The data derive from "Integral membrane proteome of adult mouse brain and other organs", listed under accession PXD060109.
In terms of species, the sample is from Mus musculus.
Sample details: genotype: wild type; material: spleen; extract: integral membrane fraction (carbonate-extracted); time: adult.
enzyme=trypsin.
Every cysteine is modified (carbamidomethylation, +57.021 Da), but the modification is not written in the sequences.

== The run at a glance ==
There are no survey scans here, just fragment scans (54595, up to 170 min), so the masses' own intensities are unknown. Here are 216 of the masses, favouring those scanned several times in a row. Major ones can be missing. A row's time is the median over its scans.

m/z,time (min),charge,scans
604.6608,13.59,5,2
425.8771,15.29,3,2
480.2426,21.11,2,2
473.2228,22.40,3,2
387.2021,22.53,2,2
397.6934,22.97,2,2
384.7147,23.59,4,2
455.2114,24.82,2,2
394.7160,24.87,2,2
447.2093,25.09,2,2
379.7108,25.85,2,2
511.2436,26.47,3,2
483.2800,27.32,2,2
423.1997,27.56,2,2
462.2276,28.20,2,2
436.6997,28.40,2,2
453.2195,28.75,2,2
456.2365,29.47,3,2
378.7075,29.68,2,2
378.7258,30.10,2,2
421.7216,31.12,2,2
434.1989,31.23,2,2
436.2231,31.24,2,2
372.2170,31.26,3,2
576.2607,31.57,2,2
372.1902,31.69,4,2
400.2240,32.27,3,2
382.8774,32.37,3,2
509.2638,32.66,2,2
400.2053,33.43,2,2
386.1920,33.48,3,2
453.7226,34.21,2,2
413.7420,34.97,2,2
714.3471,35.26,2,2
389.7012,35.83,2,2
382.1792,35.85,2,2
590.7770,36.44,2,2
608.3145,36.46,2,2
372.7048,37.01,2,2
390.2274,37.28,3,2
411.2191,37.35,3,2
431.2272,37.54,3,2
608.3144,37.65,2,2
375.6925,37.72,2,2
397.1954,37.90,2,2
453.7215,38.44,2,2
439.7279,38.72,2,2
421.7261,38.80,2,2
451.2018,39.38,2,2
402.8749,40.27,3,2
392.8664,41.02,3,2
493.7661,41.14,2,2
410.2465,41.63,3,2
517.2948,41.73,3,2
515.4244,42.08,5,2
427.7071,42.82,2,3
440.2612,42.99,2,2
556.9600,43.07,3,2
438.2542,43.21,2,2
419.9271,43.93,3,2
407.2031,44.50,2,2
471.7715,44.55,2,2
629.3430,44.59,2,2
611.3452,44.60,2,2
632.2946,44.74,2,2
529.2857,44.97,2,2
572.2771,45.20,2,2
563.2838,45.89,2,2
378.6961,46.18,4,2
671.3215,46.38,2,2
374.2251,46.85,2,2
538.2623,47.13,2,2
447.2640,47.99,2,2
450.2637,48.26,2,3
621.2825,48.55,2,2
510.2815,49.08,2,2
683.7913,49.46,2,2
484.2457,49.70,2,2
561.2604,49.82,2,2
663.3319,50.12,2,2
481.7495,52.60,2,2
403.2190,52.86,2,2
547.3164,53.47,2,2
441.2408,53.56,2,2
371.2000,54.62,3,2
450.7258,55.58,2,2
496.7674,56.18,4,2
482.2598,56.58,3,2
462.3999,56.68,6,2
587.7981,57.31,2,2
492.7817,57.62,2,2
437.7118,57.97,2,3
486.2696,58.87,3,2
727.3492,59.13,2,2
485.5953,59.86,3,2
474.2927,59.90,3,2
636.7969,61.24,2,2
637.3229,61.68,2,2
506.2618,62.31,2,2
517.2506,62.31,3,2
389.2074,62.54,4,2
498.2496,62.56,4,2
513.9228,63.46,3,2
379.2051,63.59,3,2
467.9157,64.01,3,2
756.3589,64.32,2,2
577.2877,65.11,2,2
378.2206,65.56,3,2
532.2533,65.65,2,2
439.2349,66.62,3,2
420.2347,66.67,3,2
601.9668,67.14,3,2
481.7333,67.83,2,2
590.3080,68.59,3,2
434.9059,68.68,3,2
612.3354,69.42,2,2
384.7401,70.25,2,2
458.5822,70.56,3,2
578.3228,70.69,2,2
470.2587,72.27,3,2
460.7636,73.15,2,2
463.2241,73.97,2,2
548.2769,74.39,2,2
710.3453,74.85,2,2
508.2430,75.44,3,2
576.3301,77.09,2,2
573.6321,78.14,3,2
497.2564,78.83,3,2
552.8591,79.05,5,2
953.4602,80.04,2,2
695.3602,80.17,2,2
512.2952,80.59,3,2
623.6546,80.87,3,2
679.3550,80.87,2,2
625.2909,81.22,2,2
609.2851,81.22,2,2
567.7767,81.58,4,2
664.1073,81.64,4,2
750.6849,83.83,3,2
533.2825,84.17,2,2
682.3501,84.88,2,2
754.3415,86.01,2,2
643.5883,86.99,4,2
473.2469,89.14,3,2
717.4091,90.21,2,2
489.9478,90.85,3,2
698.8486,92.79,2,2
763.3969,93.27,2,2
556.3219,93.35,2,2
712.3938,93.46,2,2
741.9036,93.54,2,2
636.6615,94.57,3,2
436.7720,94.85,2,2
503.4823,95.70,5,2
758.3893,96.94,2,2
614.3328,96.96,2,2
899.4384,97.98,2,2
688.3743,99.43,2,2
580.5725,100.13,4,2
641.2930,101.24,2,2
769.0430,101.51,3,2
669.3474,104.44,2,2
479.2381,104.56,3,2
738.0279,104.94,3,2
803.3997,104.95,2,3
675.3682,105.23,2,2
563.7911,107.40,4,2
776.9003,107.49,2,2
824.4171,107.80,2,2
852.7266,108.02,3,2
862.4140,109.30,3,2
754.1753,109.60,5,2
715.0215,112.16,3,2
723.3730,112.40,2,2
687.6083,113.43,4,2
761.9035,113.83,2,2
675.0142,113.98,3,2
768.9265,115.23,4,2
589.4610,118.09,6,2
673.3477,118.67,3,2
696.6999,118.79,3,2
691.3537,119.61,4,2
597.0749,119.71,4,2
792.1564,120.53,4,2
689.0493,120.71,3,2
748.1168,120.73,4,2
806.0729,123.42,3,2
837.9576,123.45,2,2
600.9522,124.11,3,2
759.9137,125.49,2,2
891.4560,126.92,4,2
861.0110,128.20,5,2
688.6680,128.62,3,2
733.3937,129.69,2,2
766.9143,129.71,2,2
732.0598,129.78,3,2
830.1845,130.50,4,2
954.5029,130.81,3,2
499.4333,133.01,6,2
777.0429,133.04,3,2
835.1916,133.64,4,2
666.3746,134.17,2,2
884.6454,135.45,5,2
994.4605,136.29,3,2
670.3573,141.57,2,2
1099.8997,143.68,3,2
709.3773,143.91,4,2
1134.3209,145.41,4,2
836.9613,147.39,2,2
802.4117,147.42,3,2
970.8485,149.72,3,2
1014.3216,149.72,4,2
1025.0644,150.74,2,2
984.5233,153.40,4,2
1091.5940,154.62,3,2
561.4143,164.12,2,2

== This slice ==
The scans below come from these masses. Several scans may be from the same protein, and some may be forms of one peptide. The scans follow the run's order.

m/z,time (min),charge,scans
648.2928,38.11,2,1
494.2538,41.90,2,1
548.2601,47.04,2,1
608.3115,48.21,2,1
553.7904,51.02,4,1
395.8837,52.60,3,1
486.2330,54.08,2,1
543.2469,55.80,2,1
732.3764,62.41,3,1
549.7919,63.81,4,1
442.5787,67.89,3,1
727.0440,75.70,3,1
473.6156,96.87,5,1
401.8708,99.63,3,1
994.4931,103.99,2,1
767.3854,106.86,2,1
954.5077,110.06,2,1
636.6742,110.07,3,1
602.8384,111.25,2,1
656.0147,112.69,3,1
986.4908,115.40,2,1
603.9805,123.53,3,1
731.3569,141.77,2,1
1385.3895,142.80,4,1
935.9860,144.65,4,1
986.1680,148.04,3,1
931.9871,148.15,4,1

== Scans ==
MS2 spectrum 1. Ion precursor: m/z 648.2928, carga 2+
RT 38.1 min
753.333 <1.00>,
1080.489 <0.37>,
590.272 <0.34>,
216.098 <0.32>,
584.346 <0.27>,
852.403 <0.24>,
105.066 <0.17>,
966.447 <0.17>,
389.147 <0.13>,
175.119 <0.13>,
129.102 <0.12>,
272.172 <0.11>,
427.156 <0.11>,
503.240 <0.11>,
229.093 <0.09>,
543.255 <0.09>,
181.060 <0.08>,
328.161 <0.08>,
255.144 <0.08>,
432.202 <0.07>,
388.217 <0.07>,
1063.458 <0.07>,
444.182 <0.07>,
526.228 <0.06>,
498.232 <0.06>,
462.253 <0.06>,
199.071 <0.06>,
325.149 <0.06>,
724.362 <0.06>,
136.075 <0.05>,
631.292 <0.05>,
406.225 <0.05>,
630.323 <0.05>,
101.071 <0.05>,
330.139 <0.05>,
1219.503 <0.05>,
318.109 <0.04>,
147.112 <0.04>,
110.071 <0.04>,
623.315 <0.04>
Peptide call: SQNNVYSACPR, 0.99
Annotation:
753.333 y6
1080.489 y9
590.272 y5
216.098 b2
852.403 y7
966.447 y8
175.119 y1
272.172 y2
427.156 b4-NH3
503.240 y4
229.093 int NN
543.255 b5
328.161 int NNV
255.144 y2-NH3
432.202 y3
1063.458 y9-NH3
444.182 b4
526.228 b5-NH3
199.071 b2-NH3
136.075 immonium Y
101.071 immonium Q
330.139 b3

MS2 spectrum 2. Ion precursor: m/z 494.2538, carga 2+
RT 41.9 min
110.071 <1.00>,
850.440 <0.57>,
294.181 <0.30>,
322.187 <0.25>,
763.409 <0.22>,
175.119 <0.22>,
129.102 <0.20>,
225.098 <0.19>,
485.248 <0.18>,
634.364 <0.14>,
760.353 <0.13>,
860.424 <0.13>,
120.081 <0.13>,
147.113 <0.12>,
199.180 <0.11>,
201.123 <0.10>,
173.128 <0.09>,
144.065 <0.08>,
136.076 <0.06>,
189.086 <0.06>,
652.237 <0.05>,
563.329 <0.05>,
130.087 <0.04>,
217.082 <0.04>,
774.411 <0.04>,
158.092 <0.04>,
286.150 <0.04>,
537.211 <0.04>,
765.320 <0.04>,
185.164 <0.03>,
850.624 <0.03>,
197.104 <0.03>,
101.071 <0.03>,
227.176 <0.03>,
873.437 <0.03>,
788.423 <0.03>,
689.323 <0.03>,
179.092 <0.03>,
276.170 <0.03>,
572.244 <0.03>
Peptide call: HSEAFLQR, 0.99
Annotation:
110.071 immonium H
850.440 y7
763.409 y6
175.119 y1
225.098 b2
485.248 parent-H2O^2+
634.364 y5
120.081 immonium F
189.086 int SE-CO
563.329 y4
217.082 int SE
158.092 y1-NH3
286.150 y2-NH3
197.104 a2
101.071 immonium Q
572.244 b5

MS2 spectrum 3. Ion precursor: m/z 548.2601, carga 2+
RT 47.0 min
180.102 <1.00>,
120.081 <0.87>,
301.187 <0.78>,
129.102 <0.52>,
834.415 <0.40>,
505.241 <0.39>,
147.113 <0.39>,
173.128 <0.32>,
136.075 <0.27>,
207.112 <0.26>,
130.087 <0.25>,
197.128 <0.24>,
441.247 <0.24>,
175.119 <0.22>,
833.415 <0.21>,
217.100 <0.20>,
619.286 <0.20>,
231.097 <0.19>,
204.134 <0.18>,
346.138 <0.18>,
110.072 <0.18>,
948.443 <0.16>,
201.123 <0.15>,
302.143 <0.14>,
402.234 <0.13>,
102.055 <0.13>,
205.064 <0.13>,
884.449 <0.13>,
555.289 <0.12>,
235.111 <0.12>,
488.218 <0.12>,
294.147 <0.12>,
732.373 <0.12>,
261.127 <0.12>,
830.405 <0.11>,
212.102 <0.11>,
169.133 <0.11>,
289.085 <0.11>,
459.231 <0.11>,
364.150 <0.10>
Peptide call: FSEINPNM[+15.9949]K, 0.99
Annotation:
120.081 immonium F
129.102 y1-H2O
505.241 y4
147.113 y1
207.112 a2
130.087 y1-NH3
441.247 y4-CH4SO
217.100 b2-H2O
619.286 y5
346.138 b3-H2O
948.443 y8
102.055 immonium E
884.449 y8-CH4SO
555.289 y5-CH4SO
235.111 b2
488.218 y4-NH3
294.147 y2
732.373 y6
364.150 b3

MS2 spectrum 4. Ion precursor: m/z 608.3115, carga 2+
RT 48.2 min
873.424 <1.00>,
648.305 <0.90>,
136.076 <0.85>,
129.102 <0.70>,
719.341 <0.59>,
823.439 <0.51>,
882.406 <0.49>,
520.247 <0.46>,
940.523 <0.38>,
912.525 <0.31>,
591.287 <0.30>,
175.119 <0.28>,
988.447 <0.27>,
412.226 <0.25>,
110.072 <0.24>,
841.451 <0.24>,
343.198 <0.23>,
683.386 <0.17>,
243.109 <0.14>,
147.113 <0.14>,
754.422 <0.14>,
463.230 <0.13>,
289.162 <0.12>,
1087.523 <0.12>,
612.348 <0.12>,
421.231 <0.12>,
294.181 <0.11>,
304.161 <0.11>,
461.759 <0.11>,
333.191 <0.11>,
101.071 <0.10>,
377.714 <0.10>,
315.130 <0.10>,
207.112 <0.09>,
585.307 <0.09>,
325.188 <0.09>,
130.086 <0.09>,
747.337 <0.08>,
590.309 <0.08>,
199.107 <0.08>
Peptide call: KVDPNLMENR, 0.99
Annotation:
873.424 y7
175.119 y1
988.447 y8
343.198 b3
289.162 y2
1087.523 y9
325.188 b3-H2O

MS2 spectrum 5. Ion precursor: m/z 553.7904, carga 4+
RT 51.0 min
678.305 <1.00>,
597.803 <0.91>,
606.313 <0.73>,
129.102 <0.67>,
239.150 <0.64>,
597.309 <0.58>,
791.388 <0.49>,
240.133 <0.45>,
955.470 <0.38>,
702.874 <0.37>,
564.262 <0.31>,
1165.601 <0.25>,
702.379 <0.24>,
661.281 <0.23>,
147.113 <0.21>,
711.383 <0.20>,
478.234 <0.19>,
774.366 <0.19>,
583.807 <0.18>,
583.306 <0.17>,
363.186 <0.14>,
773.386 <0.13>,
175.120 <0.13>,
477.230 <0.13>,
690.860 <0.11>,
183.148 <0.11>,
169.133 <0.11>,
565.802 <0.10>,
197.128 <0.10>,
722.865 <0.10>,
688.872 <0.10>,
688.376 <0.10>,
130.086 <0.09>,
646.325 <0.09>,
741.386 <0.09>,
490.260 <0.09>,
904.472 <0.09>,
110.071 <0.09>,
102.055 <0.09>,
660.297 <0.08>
Peptide call: QKPVEM[+15.9949]SRPAAPLLNSNSEK, 0.90
Annotation:
678.305 y6
597.803 b11-NH3^2+
606.313 b11^2+
129.102 y1-H2O
239.150 b2-H2O
597.309 b11-H2O^2+
791.388 y7
240.133 b2-NH3
955.470 b8-NH3
702.874 b13-NH3^2+
564.262 y5
702.379 b13-H2O^2+
661.281 y6-NH3
147.113 y1
711.383 b13^2+
478.234 b8-NH3^2+
774.366 y7-NH3
363.186 y3
477.230 y4
169.133 int PV-CO
197.128 int PV
130.086 y1-NH3
904.472 y8
102.055 immonium E
660.297 y6-H2O

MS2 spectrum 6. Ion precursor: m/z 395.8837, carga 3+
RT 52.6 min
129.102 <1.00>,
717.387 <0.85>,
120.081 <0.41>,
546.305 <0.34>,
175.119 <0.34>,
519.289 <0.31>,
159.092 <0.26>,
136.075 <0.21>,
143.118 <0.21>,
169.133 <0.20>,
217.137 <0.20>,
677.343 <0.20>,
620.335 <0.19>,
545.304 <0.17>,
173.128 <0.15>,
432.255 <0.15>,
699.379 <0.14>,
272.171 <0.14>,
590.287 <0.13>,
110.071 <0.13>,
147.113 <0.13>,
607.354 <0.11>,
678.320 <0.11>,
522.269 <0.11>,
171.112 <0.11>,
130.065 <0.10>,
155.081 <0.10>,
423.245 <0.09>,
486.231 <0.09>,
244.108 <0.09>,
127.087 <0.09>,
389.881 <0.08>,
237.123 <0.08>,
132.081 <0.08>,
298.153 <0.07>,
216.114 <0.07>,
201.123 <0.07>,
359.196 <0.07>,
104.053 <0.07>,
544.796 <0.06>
Peptide call: PGWKPTSGSLR, 0.99
Annotation:
717.387 y7
175.119 y1
519.289 y5
159.092 immonium W
620.335 y6
432.255 y4
699.379 y7-H2O
155.081 b2
423.245 y8^2+
127.087 a2
389.881 parent-H2O^3+
359.196 y7^2+
544.796 y10^2+

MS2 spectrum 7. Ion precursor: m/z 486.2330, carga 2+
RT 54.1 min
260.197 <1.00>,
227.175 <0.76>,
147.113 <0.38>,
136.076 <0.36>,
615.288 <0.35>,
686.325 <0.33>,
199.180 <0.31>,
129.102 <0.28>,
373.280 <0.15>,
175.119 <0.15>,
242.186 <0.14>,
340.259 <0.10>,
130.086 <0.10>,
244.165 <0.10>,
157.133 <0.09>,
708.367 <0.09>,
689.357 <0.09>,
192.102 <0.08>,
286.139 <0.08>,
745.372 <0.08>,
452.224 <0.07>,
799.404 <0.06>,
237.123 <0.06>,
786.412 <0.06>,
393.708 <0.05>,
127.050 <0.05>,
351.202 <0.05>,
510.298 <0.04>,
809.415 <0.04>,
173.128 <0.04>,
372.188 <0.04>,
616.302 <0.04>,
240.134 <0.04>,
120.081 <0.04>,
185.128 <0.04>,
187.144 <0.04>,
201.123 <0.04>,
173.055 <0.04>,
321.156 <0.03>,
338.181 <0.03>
Peptide call: GDLAYNYR, 0.99
Annotation:
136.076 immonium Y
615.288 y4
686.325 y5
175.119 y1
286.139 b3
452.224 y3
799.404 y6
173.055 b2
321.156 y2-NH3
338.181 y2

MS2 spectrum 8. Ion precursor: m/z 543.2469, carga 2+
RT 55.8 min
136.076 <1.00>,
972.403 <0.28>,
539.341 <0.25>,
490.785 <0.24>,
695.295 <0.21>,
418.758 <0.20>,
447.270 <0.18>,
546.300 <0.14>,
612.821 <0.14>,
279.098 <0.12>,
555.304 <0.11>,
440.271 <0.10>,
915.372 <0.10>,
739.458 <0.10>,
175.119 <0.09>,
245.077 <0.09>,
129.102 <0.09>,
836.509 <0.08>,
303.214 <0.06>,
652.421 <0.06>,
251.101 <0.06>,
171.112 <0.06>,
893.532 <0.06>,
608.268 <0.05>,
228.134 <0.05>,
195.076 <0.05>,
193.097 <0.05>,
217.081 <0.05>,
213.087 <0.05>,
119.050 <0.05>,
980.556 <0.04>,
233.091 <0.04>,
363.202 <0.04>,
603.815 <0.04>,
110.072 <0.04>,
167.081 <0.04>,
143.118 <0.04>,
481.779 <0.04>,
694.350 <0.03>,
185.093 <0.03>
Peptide call: LGGYSCICR, 0.99
Annotation:
136.076 immonium Y
972.403 y8
695.295 y5
915.372 y7
175.119 y1
251.101 int YS
171.112 b2
608.268 y4
228.134 b3
233.091 int YS-H2O
143.118 a2

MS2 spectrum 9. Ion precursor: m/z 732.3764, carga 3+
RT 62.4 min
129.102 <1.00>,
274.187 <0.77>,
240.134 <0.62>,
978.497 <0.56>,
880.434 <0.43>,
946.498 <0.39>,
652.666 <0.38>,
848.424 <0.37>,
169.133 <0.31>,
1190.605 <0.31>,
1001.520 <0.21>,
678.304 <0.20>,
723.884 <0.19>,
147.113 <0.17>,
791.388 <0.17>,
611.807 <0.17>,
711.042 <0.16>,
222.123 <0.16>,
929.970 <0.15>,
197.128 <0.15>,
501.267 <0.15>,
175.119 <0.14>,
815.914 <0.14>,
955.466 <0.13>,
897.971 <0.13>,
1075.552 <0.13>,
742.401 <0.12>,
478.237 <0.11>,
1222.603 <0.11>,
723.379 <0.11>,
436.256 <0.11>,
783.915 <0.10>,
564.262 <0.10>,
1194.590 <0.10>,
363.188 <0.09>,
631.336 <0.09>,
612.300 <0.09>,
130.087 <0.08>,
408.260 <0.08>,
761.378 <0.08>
Relative to scan 5, this peptide measures about 17.03 Da lighter. The peaks in common include that scan's y1, y3, y5, y6 and y7.
Peptide call: [-17.0265]-QKPVEM[+15.9949]SRPAAPLLNSNSEK, 0.99
Annotation:
129.102 y1-H2O
240.134 b2
978.497 y18^2+
880.434 y16^2+
946.498 y18-CH4SO^2+
652.666 y18^3+
169.133 int PV-CO
1001.520 y9
678.304 y6
147.113 y1
791.388 y7
711.042 parent-CH4SO^3+
222.123 b2-H2O
929.970 y17^2+
197.128 int PV
501.267 y9^2+
815.914 y15^2+
955.466 b8
897.971 y17-CH4SO^2+
742.401 y14^2+
478.237 b8^2+
436.256 b4
783.915 y15-CH4SO^2+
564.262 y5
1194.590 b11
363.188 y3
130.087 y1-NH3
408.260 a4

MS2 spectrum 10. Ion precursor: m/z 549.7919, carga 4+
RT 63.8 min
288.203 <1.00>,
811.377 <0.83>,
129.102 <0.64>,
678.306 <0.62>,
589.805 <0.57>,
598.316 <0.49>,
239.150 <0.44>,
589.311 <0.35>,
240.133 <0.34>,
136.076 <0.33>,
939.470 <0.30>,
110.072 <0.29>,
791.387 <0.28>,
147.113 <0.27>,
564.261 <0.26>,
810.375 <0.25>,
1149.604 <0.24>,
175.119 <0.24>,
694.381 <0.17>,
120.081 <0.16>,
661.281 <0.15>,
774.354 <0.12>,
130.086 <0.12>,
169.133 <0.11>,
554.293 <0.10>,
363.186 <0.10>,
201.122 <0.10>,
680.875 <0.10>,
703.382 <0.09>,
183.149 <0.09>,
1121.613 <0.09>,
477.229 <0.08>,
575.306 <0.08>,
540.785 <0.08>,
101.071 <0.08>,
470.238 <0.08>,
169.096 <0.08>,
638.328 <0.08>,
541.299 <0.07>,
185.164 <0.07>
Relative to scan 5, the neutral mass is about 15.99 Da lighter. The peaks in common include scan 5's y1, y3, y4, y5, y6 and y7. Shifted by that mass, divided by the ion's charge: scan 5's b11^2+ to 598.316, b13^2+ to 703.382.
Peptide call: QKPVEMSRPAAPLLNSNSEK, 0.90
Annotation:
129.102 y1-H2O
678.306 y6
589.805 b11-NH3^2+
598.316 b11^2+
239.150 b2-H2O
589.311 b11-H2O^2+
240.133 b2-NH3
939.470 b8-NH3
791.387 y7
147.113 y1
564.261 y5
694.381 b13-H2O^2+
661.281 y6-NH3
774.354 y7-NH3
130.086 y1-NH3
363.186 y3
703.382 b13^2+
477.229 y4
101.071 a1
470.238 b8-NH3^2+
169.096 b3-NH3^2+
638.328 b12-NH3^2+

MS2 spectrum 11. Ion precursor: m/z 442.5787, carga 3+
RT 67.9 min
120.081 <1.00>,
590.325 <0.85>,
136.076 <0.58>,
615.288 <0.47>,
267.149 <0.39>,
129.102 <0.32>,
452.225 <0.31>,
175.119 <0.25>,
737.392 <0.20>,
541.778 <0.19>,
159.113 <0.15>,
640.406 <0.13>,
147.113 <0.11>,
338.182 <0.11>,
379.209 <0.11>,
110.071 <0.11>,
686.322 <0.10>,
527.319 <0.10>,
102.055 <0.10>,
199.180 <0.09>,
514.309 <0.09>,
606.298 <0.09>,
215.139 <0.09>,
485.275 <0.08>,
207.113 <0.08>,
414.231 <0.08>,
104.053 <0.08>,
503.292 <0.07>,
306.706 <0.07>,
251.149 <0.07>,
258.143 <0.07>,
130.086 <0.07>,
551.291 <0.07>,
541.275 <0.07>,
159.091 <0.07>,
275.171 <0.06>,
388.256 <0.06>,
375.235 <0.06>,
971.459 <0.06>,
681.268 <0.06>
Against scan 7, this peptide measures about 354.26 Da heavier. Shared peaks include that scan's y1, y2, y3, y4 and y5. Moved by the same mass: that scan's b2 to 527.319 (b5 here), b3 to 640.406 (b6 here).
Peptide call: LLKGDLAYNYR, 0.99
Annotation:
136.076 immonium Y
615.288 y4
452.225 y3
175.119 y1
640.406 b6
338.182 y2
686.322 y5
527.319 b5
199.180 a2
541.275 y9-H2O^2+
971.459 y8

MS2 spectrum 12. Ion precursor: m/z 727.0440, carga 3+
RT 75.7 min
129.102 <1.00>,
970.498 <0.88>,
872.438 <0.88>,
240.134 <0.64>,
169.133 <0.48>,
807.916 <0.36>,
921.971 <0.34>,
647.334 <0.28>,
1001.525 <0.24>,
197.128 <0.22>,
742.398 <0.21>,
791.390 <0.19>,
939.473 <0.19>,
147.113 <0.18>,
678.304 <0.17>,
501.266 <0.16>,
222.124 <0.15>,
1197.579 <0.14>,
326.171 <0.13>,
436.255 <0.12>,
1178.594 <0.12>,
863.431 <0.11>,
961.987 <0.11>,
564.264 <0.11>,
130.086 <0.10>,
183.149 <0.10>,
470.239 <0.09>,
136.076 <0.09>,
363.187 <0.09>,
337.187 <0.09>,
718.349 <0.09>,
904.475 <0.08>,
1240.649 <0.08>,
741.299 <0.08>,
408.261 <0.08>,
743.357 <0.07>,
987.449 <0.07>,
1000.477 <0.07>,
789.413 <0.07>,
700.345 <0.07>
Relative to scan 9, this peptide measures about 16.00 Da lighter. Shared peaks include that scan's y1, y3, y5, y6, y7, y9, y9^2+ and y14^2+. Moved by the same mass, divided by the ion's charge: that scan's b8 to 939.473, b8^2+ to 470.239, b11 to 1178.594, y15^2+ to 807.916, y16^2+ to 872.438.
Peptide call: [-17.0265]-QKPVEMSRPAAPLLNSNSEK, 0.99
Annotation:
129.102 y1-H2O
970.498 y18^2+
872.438 y16^2+
240.134 b2
169.133 int PV-CO
807.916 y15^2+
921.971 y17^2+
647.334 y18^3+
1001.525 y9
197.128 int PV
742.398 y14^2+
791.390 y7
939.473 b8
147.113 y1
678.304 y6
501.266 y9^2+
222.124 b2-H2O
326.171 int PVE
436.255 b4
1178.594 b11
863.431 y16-H2O^2+
961.987 y18-NH3^2+
564.264 y5
130.086 y1-NH3
470.239 b8^2+
363.187 y3
337.187 b3
904.475 y8
1240.649 y12
408.261 a4
700.345 int PVEMSR

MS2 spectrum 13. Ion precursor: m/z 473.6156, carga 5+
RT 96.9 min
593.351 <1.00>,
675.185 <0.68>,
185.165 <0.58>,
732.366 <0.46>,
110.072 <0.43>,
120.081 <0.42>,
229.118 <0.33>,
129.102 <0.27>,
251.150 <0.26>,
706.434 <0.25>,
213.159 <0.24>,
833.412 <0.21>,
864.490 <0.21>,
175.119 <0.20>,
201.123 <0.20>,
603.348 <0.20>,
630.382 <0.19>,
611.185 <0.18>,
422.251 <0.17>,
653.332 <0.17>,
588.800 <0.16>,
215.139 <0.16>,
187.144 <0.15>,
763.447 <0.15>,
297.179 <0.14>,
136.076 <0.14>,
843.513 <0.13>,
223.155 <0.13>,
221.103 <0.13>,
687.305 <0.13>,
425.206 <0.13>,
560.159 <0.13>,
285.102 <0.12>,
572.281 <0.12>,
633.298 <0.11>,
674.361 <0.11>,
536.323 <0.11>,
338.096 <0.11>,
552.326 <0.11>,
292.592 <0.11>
Peptide call: M[+15.9949]HDCDINDDEFLHLPAHLR, 0.99
Annotation:
593.351 y5
675.185 b5
110.072 immonium H
120.081 immonium F
229.118 int DI
251.150 int LH
706.434 y6
175.119 y1
201.123 int DI-CO
611.185 b5-CH4SO
422.251 y7^2+
297.179 y5^2+
223.155 int LH-CO
221.103 b2-CH4SO
560.159 b4
285.102 b2
674.361 y11^2+
338.096 b5^2+
552.326 y9^2+

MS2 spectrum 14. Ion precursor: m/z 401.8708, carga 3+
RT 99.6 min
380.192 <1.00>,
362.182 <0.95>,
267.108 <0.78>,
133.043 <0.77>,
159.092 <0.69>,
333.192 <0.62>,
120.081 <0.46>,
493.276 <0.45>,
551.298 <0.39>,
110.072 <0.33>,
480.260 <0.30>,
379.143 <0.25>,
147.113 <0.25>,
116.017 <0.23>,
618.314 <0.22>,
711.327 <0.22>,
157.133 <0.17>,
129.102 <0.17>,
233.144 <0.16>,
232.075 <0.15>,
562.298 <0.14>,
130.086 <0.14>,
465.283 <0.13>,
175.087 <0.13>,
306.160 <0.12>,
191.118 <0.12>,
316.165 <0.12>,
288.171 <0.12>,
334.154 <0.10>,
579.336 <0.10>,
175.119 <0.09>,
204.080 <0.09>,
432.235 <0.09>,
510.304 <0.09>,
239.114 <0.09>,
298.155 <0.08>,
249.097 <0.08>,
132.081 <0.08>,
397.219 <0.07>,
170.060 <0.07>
Peptide call: HELICAFWK, 0.99
Annotation:
380.192 b3
362.182 b3-H2O
267.108 b2
133.043 immonium C(cam)
159.092 immonium W
333.192 y2
120.081 immonium F
493.276 b4
551.298 y4
110.072 immonium H
480.260 y3
379.143 int CAF
147.113 y1
711.327 y5
129.102 y1-H2O
232.075 int CA
130.086 y1-NH3
465.283 a4
306.160 int FW-CO
316.165 y2-NH3
334.154 int FW
204.080 int CA-CO
239.114 a2
249.097 b2-H2O

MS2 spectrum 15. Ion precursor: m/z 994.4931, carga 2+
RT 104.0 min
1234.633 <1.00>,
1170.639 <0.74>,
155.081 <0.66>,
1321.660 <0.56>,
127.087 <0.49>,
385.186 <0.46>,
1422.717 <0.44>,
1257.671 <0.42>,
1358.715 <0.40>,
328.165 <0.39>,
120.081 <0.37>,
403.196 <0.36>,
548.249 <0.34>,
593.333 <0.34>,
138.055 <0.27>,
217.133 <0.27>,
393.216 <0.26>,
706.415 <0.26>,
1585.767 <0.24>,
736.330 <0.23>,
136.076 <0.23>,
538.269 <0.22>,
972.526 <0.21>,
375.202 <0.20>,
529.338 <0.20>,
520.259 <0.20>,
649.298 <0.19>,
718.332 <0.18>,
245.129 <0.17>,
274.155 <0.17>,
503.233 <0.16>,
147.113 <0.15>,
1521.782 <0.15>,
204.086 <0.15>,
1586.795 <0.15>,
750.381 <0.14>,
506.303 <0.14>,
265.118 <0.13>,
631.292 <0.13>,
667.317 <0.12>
Peptide call: GPFTYTSPSNTELSLM[+15.9949]VK, 0.90
Annotation:
1234.633 y11
1170.639 y11-CH4SO
155.081 b2
1321.660 y12
127.087 a2
385.186 b4-H2O
1422.717 y13
1257.671 y12-CH4SO
1358.715 y13-CH4SO
120.081 immonium F
403.196 b4
548.249 b5-H2O
593.333 y5
217.133 int PF-CO
393.216 y3
706.415 y6
1585.767 y14
736.330 b7-H2O
136.076 immonium Y
375.202 a4
529.338 y5-CH4SO
649.298 b6-H2O
245.129 int PF
274.155 a3
147.113 y1
1521.782 y14-CH4SO
506.303 y4
265.118 int TY

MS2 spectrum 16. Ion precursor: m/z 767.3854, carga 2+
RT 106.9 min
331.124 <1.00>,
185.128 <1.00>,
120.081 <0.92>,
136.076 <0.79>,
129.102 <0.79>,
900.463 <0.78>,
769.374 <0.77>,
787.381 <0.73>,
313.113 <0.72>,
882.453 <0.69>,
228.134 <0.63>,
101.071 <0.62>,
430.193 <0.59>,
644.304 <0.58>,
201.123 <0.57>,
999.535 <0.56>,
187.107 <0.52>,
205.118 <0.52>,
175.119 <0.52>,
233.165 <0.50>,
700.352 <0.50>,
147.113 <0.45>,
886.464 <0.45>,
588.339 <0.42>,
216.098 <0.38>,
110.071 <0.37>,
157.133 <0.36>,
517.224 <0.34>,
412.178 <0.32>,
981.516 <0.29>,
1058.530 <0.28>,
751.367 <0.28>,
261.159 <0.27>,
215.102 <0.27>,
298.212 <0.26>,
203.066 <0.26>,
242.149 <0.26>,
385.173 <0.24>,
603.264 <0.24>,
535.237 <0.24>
Peptide call: LALSEADSLVQSDVS, 0.99
Annotation:
331.124 int QSD
185.128 b2
900.463 b9
769.374 b8-H2O
787.381 b8
313.113 int QSD-H2O
882.453 b9-H2O
101.071 immonium Q
430.193 int VQSD
999.535 b10
187.107 y2-H2O
205.118 y2
700.352 b7
157.133 a2
517.224 y5-H2O
981.516 b10-H2O
298.212 b3
535.237 y5

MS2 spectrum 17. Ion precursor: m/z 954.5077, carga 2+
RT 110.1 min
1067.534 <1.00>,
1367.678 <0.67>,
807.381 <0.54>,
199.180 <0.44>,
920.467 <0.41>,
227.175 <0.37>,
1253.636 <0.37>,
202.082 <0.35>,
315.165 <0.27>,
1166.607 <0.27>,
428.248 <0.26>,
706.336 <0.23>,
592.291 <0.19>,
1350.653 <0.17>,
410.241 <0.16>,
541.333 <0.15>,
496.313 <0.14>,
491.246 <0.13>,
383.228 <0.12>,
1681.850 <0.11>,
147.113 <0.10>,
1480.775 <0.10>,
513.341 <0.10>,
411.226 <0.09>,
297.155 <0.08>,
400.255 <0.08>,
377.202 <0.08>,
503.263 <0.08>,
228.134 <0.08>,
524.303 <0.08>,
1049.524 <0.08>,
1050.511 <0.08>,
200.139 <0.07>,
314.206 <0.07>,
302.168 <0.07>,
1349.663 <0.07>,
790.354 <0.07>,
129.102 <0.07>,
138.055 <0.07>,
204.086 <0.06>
Peptide call: LLSNINSVFLTNTNTEK, 0.99
Annotation:
1067.534 y9
1367.678 y12
807.381 y7
199.180 a2
920.467 y8
227.175 b2
1253.636 y11
202.082 int SN
315.165 int LSN
1166.607 y10
428.248 b4
706.336 y6
592.291 y5
1350.653 y12-NH3
410.241 b4-H2O
541.333 b5
491.246 y4
1681.850 y15
147.113 y1
1480.775 y13
513.341 a5
411.226 b4-NH3
297.155 int LSN-H2O
400.255 a4
377.202 y3
228.134 int NI
524.303 b5-NH3
1049.524 y9-H2O
1050.511 y9-NH3
200.139 int NI-CO
314.206 b3
1349.663 y12-H2O
790.354 y7-NH3
129.102 y1-H2O

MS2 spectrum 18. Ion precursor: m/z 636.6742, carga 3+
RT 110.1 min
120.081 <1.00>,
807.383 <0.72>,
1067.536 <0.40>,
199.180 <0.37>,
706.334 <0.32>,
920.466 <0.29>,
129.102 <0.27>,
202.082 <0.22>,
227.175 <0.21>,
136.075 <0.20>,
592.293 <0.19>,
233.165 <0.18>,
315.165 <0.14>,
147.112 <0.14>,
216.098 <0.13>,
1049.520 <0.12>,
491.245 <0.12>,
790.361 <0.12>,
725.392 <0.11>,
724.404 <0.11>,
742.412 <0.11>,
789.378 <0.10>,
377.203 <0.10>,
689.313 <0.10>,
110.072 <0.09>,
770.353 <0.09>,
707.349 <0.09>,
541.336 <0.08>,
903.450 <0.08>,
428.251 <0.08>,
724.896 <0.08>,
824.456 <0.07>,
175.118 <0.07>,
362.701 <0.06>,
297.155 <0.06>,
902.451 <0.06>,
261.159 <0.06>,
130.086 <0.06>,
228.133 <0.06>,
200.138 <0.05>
Same neutral mass as scan 17, in a different charge state and at about the same time. The peaks in common include scan 17's y1, y3, y4, y5, y6, y7, y8 and y9.
Peptide call: LLSNINSVFLTNTNTEK, 0.99
Annotation:
120.081 immonium F
807.383 y7
1067.536 y9
199.180 a2
706.334 y6
920.466 y8
129.102 y1-H2O
202.082 int SN
227.175 b2
592.293 y5
233.165 int FL-CO
315.165 int LSN
147.112 y1
216.098 int TN
1049.520 y9-H2O
491.245 y4
790.361 y7-NH3
724.404 b7-H2O
742.412 b7
789.378 y7-H2O
377.203 y3
689.313 y6-NH3
541.336 b5
903.450 y8-NH3
428.251 b4
824.456 b8-NH3
297.155 int LSN-H2O
902.451 y8-H2O
261.159 int FL
130.086 y1-NH3
228.133 int NI
200.138 int NI-CO

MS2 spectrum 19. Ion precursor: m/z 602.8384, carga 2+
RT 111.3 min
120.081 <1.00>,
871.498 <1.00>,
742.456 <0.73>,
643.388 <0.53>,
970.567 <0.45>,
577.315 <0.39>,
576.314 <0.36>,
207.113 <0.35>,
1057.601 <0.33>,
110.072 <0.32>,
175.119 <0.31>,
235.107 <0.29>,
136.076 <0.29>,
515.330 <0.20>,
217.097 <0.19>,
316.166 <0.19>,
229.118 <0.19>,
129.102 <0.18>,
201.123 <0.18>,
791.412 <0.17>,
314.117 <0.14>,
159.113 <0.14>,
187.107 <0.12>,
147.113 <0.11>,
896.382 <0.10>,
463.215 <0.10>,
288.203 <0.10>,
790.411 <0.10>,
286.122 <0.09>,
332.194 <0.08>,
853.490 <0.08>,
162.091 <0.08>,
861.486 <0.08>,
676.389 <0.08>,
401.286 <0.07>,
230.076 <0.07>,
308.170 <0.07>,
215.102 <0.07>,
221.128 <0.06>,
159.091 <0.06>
Peptide call: FSVEVQNLLR, 0.99
Annotation:
120.081 immonium F
871.498 y7
742.456 y6
643.388 y5
970.567 y8
207.113 a2
1057.601 y9
175.119 y1
235.107 b2
515.330 y4
217.097 b2-H2O
316.166 b3-H2O
229.118 int VE
201.123 int VE-CO
159.113 int SV-CO
187.107 int SV
463.215 b4
288.203 y2
853.490 y7-H2O
401.286 y3

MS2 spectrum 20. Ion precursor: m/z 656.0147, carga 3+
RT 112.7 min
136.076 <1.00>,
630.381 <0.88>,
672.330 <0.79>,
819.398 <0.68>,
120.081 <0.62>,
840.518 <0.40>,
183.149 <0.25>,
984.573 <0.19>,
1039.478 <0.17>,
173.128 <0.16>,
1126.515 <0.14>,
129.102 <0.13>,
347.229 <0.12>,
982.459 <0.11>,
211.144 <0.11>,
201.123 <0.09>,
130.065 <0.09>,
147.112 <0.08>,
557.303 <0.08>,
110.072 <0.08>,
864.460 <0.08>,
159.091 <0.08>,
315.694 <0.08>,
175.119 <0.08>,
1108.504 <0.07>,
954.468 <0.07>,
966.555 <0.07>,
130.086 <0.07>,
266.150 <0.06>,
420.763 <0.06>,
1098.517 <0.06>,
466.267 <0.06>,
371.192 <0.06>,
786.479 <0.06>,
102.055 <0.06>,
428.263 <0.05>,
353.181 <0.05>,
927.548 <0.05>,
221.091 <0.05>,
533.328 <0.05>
Peptide call: RASLEDFYGSPIPSVSLK, 0.99
Annotation:
136.076 immonium Y
630.381 y6
672.330 b6
819.398 b7
120.081 immonium F
840.518 y8
183.149 int PI-CO
984.573 y10
1039.478 b9
173.128 int SL-CO
1126.515 b10
129.102 y1-H2O
347.229 y3
982.459 b8
211.144 int PI
201.123 int SL
147.112 y1
557.303 b5
315.694 y6^2+
1108.504 b10-H2O
954.468 a8
966.555 y10-H2O
130.086 y1-NH3
420.763 y8^2+
1098.517 a10
371.192 int PSVS
102.055 immonium E
428.263 b4
927.548 y9
221.091 int YG
533.328 y5

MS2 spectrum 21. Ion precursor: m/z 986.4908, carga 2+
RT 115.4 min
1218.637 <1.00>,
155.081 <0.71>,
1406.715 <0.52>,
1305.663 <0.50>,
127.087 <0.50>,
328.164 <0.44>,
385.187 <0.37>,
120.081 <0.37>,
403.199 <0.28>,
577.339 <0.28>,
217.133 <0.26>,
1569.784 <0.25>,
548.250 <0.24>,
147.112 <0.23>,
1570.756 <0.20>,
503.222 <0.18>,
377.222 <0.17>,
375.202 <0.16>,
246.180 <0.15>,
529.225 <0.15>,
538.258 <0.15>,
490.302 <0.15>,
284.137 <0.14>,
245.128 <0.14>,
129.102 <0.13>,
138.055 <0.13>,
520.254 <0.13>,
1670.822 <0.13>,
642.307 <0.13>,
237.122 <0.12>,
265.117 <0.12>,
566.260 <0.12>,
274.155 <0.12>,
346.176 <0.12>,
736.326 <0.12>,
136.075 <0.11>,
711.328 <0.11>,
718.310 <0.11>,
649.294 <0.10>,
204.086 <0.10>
Against scan 15, the neutral mass is about 16.00 Da lighter. Shared peaks include that scan's b2, b4 and y1. Moved by the same mass: that scan's y3 to 377.222, y4 to 490.302, y5 to 577.339, y11 to 1218.637, y12 to 1305.663.
Peptide call: GPFTYTSPSNTELSLMVK, 0.99
Annotation:
1218.637 y11
155.081 b2
1406.715 y13
1305.663 y12
127.087 a2
328.164 int PFT-H2O
385.187 b4-H2O
120.081 immonium F
403.199 b4
577.339 y5
217.133 int PF-CO
1569.784 y14
548.250 b5-H2O
147.112 y1
377.222 y3
375.202 a4
246.180 y2
529.225 int PSNTE
490.302 y4
284.137 b3-H2O
245.128 int PF
129.102 y1-H2O
1670.822 y15
642.307 int PSNTEL
237.122 int TY-CO
265.117 int TY
566.260 b5
274.155 a3
346.176 int PFT
736.326 b7-H2O
136.075 immonium Y
649.294 b6-H2O

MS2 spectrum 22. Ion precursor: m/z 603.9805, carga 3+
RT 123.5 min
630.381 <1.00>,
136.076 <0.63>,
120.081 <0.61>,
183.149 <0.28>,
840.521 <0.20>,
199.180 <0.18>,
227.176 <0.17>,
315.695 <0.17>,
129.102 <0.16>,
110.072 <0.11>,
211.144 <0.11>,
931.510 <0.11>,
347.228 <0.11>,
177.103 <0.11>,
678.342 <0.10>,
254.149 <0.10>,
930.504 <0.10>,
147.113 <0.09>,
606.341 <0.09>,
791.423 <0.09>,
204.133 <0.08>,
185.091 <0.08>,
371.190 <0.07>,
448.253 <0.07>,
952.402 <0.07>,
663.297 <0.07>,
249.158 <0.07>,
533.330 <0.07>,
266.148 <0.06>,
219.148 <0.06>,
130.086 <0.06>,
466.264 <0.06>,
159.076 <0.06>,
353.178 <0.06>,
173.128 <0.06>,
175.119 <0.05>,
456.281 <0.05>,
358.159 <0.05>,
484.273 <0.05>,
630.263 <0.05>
Against scan 20, this peptide measures about 156.10 Da lighter. The peaks in common include that scan's y1, y3, y5, y6, y6^2+ and y8. Moved by the same mass: scan 20's b7 to 663.297 (b6 here).
Peptide call: ASLEDFYGSPIPSVSLK, 0.90
Annotation:
630.381 y6
136.076 immonium Y
120.081 immonium F
183.149 int PI-CO
840.521 y8
315.695 y6^2+
129.102 y1-H2O
211.144 int PI
347.228 y3
254.149 b3-H2O
147.113 y1
185.091 int SP
371.190 int PSVS
952.402 b9-H2O
663.297 b6
533.330 y5
130.086 y1-NH3
159.076 b2
358.159 int LED
484.273 y10-NH3^2+

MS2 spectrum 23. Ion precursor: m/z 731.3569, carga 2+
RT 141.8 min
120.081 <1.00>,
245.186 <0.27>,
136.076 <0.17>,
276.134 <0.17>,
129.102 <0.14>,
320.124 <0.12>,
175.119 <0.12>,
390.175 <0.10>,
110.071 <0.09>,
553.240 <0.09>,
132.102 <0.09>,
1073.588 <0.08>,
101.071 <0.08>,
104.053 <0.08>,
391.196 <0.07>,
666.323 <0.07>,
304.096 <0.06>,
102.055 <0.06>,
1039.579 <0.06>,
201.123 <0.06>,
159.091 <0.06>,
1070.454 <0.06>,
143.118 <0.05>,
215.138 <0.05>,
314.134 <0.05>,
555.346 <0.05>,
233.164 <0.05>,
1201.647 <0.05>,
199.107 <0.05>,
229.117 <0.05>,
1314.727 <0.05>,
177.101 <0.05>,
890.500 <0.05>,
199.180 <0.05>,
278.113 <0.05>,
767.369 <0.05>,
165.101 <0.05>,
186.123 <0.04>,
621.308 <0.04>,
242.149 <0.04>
Peptide call: FQNYLTMDGFLL, 0.99
Annotation:
120.081 immonium F
245.186 y2
136.076 immonium Y
276.134 b2
320.124 int DGF
390.175 b3
553.240 b4
132.102 y1
101.071 immonium Q
104.053 immonium M
391.196 int NYL
666.323 b5
304.096 int MDG
1070.454 b9
215.138 int LT
278.113 int NY
767.369 b6

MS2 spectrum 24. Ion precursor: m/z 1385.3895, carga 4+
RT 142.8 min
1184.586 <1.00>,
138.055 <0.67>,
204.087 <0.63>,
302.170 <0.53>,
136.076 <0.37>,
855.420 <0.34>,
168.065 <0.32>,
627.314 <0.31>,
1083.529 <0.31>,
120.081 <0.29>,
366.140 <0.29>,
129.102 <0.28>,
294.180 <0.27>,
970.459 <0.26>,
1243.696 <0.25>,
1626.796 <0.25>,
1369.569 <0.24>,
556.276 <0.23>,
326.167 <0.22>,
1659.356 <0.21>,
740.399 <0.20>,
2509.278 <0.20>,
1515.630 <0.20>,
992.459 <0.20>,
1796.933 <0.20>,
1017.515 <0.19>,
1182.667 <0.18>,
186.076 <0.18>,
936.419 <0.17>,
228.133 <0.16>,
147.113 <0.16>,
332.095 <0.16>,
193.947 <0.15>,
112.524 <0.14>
Peptide call: no reliable match

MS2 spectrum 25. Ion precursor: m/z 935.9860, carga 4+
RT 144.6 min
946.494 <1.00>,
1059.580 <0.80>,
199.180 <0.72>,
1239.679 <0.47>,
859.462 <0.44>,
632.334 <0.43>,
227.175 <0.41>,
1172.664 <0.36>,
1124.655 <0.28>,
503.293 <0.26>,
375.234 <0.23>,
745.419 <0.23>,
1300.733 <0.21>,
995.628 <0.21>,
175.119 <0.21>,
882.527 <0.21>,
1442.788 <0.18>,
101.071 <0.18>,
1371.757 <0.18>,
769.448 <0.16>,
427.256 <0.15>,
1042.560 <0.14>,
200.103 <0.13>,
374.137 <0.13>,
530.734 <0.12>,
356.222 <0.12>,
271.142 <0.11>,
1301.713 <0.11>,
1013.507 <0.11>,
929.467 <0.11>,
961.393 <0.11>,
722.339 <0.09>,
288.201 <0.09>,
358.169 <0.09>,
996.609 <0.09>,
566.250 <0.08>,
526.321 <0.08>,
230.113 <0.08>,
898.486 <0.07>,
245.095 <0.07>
Peptide call: LIEAVDKLLEDPM[+15.9949]ETETQQVAAQLLSNLEQSLR, 0.99
Annotation:
946.494 y8
1059.580 y9
199.180 a2
1239.679 b11
859.462 y7
632.334 y5
227.175 b2
1172.664 y10
1124.655 b10
503.293 y4
375.234 y3
745.419 y6
1300.733 y11
175.119 y1
882.527 b8
1442.788 y13
101.071 immonium Q
1371.757 y12
769.448 b7
427.256 b4
1042.560 y9-NH3
200.103 int AQ
374.137 int PM[+15.9949]E
356.222 b3
271.142 int AAQ
929.467 y8-NH3
288.201 y2
358.169 int TQQ
526.321 b5
230.113 int TQ
245.095 int PM[+15.9949]

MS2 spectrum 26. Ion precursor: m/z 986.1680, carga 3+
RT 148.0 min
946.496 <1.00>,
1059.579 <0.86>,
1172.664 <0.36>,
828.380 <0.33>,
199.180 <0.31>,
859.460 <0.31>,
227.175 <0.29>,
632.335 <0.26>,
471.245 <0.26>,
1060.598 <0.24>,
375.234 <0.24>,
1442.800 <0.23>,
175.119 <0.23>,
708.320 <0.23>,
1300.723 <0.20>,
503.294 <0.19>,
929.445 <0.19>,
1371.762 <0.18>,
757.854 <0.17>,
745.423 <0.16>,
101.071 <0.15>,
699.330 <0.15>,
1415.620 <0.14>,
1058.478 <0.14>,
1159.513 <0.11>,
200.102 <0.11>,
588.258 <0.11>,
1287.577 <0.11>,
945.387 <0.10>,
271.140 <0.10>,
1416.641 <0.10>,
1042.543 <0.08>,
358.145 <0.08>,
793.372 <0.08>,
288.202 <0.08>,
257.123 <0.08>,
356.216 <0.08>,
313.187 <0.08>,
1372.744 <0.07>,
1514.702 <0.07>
Against scan 25, this peptide measures about 784.43 Da lighter. Recurring here: scan 25's y6, y7, y8, y9, y10, y11, y12 and y13.
Peptide call: LLEDPMETETQQVAAQLLSNLEQSLR, 0.99
Annotation:
946.496 y8
1059.579 y9
1172.664 y10
828.380 b7
199.180 a2
859.460 y7
227.175 b2
632.335 y5
471.245 b4
375.234 y3
1442.800 y13
175.119 y1
1300.723 y11
503.294 y4
1371.762 y12
745.423 y6
101.071 immonium Q
699.330 b6
1415.620 b12
1058.478 b9
1159.513 b10
200.102 int AQ
1287.577 b11
271.140 int AAQ
1042.543 y9-NH3
358.145 int PME
288.202 y2
257.123 int QQ
356.216 b3
313.187 int AQL
1514.702 b13

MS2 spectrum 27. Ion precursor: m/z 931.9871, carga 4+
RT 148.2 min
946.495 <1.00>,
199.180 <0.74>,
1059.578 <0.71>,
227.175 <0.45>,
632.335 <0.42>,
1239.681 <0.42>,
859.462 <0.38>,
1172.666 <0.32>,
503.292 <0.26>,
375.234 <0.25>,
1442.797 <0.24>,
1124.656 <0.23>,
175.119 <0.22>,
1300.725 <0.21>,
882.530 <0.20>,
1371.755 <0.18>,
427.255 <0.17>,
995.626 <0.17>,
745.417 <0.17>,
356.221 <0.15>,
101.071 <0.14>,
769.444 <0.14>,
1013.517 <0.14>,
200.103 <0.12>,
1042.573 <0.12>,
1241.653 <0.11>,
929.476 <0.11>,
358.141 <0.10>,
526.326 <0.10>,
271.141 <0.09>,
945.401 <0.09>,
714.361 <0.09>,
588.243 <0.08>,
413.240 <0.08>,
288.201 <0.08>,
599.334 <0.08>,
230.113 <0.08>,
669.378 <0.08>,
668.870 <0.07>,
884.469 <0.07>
Relative to scan 25, the neutral mass is about 16.00 Da lighter. Shared peaks include that scan's y6, y7, y8, y9, y10, y11, y12 and y13.
Peptide call: LIEAVDKLLEDPMETETQQVAAQLLSNLEQSLR, 0.99
Annotation:
946.495 y8
199.180 a2
1059.578 y9
227.175 b2
632.335 y5
1239.681 b11
859.462 y7
1172.666 y10
503.292 y4
375.234 y3
1442.797 y13
1124.656 b10
175.119 y1
1300.725 y11
882.530 b8
1371.755 y12
427.255 b4
745.417 y6
356.221 b3
101.071 immonium Q
769.444 b7
200.103 int AQ
929.476 y8-NH3
358.141 int PME
526.326 b5
271.141 int AAQ
413.240 int IEAV
288.201 y2
230.113 int TQ
669.378 b12^2+ 13C
668.870 b12^2+

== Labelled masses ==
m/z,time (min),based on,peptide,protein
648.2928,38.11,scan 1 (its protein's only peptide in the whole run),SQNNVYSACPR,Fcmr (rests on one peptide)
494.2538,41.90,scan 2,HSEAFLQR,Timm29
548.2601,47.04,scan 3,FSEINPNM[+15.9949]K,Adgre5
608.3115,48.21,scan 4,KVDPNLMENR,Pecam1
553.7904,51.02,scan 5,QKPVEM[+15.9949]SRPAAPLLNSNSEK,Pecam1
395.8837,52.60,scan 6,PGWKPTSGSLR,Adgre5
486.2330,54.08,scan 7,GDLAYNYR,Tmx3
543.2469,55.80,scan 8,LGGYSCICR,Adgre5
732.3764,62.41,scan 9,[-17.0265]-QKPVEM[+15.9949]SRPAAPLLNSNSEK,Pecam1
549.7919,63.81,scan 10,QKPVEMSRPAAPLLNSNSEK,Pecam1
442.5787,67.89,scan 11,LLKGDLAYNYR,Tmx3
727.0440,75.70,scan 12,[-17.0265]-QKPVEMSRPAAPLLNSNSEK,Pecam1
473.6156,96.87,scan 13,M[+15.9949]HDCDINDDEFLHLPAHLR,Timm29
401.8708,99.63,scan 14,HELICAFWK,Adgre5
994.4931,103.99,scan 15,GPFTYTSPSNTELSLM[+15.9949]VK,Adgre5
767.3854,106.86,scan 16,LALSEADSLVQSDVS,Timm29
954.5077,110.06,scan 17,LLSNINSVFLTNTNTEK,Adgre5
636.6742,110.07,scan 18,LLSNINSVFLTNTNTEK,Adgre5
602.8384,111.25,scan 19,FSVEVQNLLR,Adgre5
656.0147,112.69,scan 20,RASLEDFYGSPIPSVSLK,Adgre5
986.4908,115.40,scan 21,GPFTYTSPSNTELSLMVK,Adgre5
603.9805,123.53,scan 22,ASLEDFYGSPIPSVSLK,Adgre5
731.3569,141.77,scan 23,FQNYLTMDGFLL,Tmx3
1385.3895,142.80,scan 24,unassigned,-
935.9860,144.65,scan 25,LIEAVDKLLEDPM[+15.9949]ETETQQVAAQLLSNLEQSLR,Adgre5 (or a close relative)
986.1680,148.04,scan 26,LLEDPMETETQQVAAQLLSNLEQSLR,Adgre5 (or a close relative)
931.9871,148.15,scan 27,LIEAVDKLLEDPMETETQQVAAQLLSNLEQSLR,Adgre5 (or a close relative)

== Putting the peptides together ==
- Scans 2, 13 and 16: 3 peptides of Mitochondrial import inner membrane translocase subunit Tim29 (Timm29, Q8BGX2). These scans cover residues 111-118, 185-203 and 251-265 of its 266 residues.
- Scans 3, 6, 8, 14, 15, 17, 18, 19, 20, 21, 22, 25, 26 and 27: 11 peptides of Adhesion G protein-coupled receptor E5 (Adgre5, Q9Z0M6). These scans cover residues 186-194, 244-254, 282-291, 305-337, 346-363, 423-457, 478-486 and 706-714 of its 818 residues. 2 of the peptides could also come from a close relative.
- Scans 4, 5, 9, 10 and 12: 2 peptides of Platelet endothelial cell adhesion molecule (Pecam1, Q08481). These scans cover residues 621-640 and 707-716 of its 727 residues.
- Scans 7, 11 and 23: 3 peptides of Protein disulfide-isomerase TMX3 (Tmx3, Q8BXZ1). These scans cover residues 107-117 and 231-242 of its 456 residues.